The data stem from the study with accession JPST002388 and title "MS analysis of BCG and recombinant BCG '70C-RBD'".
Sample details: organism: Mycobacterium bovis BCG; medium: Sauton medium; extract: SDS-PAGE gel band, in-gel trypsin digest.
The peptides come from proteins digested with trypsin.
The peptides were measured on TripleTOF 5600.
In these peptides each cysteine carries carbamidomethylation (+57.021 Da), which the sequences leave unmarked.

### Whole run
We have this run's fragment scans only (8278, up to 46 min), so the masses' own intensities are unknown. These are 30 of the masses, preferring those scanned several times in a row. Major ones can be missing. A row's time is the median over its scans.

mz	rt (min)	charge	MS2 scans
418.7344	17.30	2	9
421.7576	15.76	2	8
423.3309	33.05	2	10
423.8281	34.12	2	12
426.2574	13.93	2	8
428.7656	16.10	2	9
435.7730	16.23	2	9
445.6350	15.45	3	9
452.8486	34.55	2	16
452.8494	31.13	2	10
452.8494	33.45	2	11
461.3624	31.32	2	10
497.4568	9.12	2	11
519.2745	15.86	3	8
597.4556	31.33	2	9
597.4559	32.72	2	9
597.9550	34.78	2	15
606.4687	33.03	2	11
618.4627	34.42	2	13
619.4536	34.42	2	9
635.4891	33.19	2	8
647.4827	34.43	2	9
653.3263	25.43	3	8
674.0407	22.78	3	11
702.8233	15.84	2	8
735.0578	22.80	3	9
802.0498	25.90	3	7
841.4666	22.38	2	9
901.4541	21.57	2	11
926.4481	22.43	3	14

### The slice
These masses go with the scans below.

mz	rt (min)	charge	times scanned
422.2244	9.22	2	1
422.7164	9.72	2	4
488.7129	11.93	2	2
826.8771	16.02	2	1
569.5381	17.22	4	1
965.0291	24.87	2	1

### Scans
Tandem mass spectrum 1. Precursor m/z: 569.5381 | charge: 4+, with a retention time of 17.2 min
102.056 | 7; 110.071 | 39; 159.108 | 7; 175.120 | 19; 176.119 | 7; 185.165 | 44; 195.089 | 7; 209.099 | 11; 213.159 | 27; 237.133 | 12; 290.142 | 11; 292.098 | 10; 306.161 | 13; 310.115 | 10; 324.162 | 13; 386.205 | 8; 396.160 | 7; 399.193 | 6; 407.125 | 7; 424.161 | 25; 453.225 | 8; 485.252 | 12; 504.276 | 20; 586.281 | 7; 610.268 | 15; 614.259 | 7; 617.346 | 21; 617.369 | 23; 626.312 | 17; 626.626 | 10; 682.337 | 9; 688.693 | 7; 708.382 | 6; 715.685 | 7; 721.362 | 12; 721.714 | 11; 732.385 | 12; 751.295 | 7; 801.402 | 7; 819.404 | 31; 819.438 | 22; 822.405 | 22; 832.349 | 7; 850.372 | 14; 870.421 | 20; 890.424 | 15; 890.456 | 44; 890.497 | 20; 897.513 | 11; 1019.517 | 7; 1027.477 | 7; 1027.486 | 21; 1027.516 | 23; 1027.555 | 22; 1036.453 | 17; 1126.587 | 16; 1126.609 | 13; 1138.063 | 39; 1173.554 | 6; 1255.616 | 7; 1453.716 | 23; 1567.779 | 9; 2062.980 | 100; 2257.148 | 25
Best candidate: LVSVHGDNPTEVHASDLTLDR - 0.99
Ions assigned:
102.056	imm. E
110.071	imm. H
175.120	y1
185.165	a2
195.089	int(HG)
209.099	int(HA)
213.159	b2
237.133	int(VH)
290.142	y2
306.161	int(SVH-H2O)
310.115	int(HGD)
324.162	int(SVH)
386.205	y3-NH3
424.161	int(HGDN)
485.252	y13³⁺
504.276	y4
617.369	y5
626.312	y17³⁺
708.382	b7
721.362	y20³⁺
732.385	y6
801.402	y7-H2O
819.404	y7
822.405	b8
870.421	y16²⁺
890.456	y8
1027.516	y9
1126.587	y10
1138.063	parent²⁺
1255.616	y11
1453.716	y13
1567.779	y14
2062.980	y19

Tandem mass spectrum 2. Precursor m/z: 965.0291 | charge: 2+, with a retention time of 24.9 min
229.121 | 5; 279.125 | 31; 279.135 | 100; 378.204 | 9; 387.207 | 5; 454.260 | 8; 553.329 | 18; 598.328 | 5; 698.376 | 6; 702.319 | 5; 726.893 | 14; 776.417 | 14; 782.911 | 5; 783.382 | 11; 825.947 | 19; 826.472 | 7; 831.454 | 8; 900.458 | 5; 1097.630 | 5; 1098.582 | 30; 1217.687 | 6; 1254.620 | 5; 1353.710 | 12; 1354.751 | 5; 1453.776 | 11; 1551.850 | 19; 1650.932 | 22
Best candidate: VVVPAM[Oxidation]LGTDVPTGVVVPY - 0.60
Ions assigned:
279.135	y2
378.204	y3
454.260	int(PTGVV)
553.329	int(PTGVVV)
831.454	y8
1098.582	b11
1353.710	b14
1551.850	b16
1650.932	b17

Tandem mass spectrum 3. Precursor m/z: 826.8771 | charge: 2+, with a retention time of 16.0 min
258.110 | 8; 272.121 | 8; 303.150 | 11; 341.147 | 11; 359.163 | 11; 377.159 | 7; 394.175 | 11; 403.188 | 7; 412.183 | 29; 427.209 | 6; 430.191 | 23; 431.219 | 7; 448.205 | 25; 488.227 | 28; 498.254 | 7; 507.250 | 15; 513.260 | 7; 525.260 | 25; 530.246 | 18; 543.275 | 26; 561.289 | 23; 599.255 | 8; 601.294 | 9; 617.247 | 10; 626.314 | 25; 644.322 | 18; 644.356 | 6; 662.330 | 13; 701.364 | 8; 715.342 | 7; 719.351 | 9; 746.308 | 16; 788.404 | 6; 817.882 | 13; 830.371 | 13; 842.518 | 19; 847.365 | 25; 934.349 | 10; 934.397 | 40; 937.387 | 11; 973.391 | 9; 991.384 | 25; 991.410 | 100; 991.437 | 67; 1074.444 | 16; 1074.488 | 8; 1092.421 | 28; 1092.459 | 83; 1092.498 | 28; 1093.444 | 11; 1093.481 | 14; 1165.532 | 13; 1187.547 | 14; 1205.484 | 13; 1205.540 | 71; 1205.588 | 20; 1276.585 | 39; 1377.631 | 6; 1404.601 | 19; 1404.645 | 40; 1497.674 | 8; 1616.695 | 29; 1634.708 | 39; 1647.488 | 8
Best candidate: SSTTALTGSTEEGQFH - 0.99
Ions assigned:
258.110	b3-H2O
303.150	y2
359.163	b4-H2O
377.159	b4
430.191	b5-H2O
431.219	y3
448.205	b5
488.227	y4
543.275	b6-H2O
561.289	b6
599.255	y5-H2O
644.322	b7-H2O
662.330	b7
701.364	b8-H2O
719.351	b8
746.308	y6
788.404	b9-H2O
817.882	parent-H2O²⁺
847.365	y7
934.397	y8
973.391	y9-H2O
991.410	y9
1074.444	y10-H2O
1092.459	y10
1093.481	y10 iso1
1165.532	b12
1187.547	y11-H2O
1205.540	y11
1276.585	y12
1377.631	y13
1497.674	b15

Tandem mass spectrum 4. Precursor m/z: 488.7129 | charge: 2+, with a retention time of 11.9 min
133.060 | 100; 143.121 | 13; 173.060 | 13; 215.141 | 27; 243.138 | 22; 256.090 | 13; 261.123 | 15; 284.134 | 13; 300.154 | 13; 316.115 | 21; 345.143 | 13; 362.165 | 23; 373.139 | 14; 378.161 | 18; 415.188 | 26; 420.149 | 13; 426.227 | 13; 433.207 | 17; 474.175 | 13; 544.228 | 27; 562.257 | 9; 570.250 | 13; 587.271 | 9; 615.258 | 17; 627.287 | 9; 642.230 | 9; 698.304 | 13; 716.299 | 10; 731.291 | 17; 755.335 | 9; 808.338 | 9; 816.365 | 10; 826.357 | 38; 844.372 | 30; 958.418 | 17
Best candidate: LEGDEATGAN - 0.99
Ions assigned:
133.060	y1
173.060	int(GD)
215.141	a2
243.138	b2
261.123	y3
300.154	b3
316.115	int(DEA)
345.143	y4-NH3
362.165	y4
373.139	int(GDEA)
415.188	b4
433.207	y5
544.228	b5
562.257	y6
587.271	a6
615.258	b6
698.304	b7-H2O
716.299	b7
755.335	b8-H2O
826.357	b9-H2O
844.372	b9

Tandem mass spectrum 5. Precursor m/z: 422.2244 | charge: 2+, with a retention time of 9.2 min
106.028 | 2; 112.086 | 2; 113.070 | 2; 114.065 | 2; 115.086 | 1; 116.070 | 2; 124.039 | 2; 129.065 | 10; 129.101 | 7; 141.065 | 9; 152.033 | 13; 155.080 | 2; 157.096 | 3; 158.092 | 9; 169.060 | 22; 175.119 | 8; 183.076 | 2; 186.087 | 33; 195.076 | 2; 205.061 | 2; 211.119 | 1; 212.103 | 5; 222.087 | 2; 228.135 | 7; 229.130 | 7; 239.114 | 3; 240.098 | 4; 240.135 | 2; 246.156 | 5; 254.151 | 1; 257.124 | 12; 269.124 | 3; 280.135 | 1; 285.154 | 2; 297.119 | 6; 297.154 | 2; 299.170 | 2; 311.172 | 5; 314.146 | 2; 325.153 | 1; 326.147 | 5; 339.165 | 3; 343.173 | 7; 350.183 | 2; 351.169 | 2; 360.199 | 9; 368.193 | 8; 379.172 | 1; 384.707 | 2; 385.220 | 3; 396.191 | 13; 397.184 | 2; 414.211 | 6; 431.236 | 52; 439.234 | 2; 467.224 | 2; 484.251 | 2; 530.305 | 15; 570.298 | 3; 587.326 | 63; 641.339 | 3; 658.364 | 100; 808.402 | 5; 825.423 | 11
Best candidate: GQAGVANAR - 0.99
Ions assigned:
112.086	imm. R-NH3
129.065	int(AG)
129.101	int(GV-CO)
157.096	int(GV)
158.092	a2
169.060	b2-NH3
175.119	y1
186.087	b2
228.135	int(AGV)
229.130	a3
239.114	b3-H2O
240.098	b3-NH3
246.156	y2
257.124	b3
285.154	int(VAN)
297.119	b4-NH3
299.170	int(AGVA)
314.146	b4
343.173	y3-NH3
360.199	y3
396.191	b5-NH3
414.211	y4-NH3
431.236	y4
467.224	b6-NH3
484.251	b6
530.305	y5
570.298	y6-NH3
587.326	y6
641.339	y7-NH3
658.364	y7

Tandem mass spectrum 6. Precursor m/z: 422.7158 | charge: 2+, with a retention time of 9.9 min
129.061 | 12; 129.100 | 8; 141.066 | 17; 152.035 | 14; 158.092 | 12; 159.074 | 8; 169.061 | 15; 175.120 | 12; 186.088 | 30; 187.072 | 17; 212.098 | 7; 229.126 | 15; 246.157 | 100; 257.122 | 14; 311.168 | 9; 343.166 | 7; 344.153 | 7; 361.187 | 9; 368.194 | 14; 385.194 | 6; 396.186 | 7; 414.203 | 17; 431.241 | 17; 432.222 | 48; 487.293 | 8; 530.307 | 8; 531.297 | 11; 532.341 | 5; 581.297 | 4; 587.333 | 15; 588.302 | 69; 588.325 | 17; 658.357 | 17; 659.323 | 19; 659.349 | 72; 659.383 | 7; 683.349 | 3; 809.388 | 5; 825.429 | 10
Relative to scan 5, the neutral mass is about 0.98 Da heavier. The peaks in common include that scan's b2, b3, y1 and y2. Moved by the same mass: that scan's y3 to 361.187, y4 to 432.222, y5 to 531.297, y7 to 659.349.
Best candidate: GQAGVAN[Deamidated]AR - 0.99
Ions assigned:
158.092	a2
159.074	int(AN[Deamidated]-CO)
169.061	b2-NH3
175.120	y1
186.088	b2
187.072	int(AN[Deamidated])
246.157	y2
257.122	b3
343.166	int(GVAN[Deamidated])
361.187	y3
396.186	b5-NH3
414.203	parent-NH3²⁺
432.222	y4
531.297	y5
659.349	y7

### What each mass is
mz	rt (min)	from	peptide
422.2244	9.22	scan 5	GQAGVANAR
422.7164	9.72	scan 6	GQAGVAN[Deamidated]AR
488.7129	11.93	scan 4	LEGDEATGAN
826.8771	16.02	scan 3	SSTTALTGSTEEGQFH
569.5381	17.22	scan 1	LVSVHGDNPTEVHASDLTLDR
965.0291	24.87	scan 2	VVVPAM[Oxidation]LGTDVPTGVVVPY (uncertain)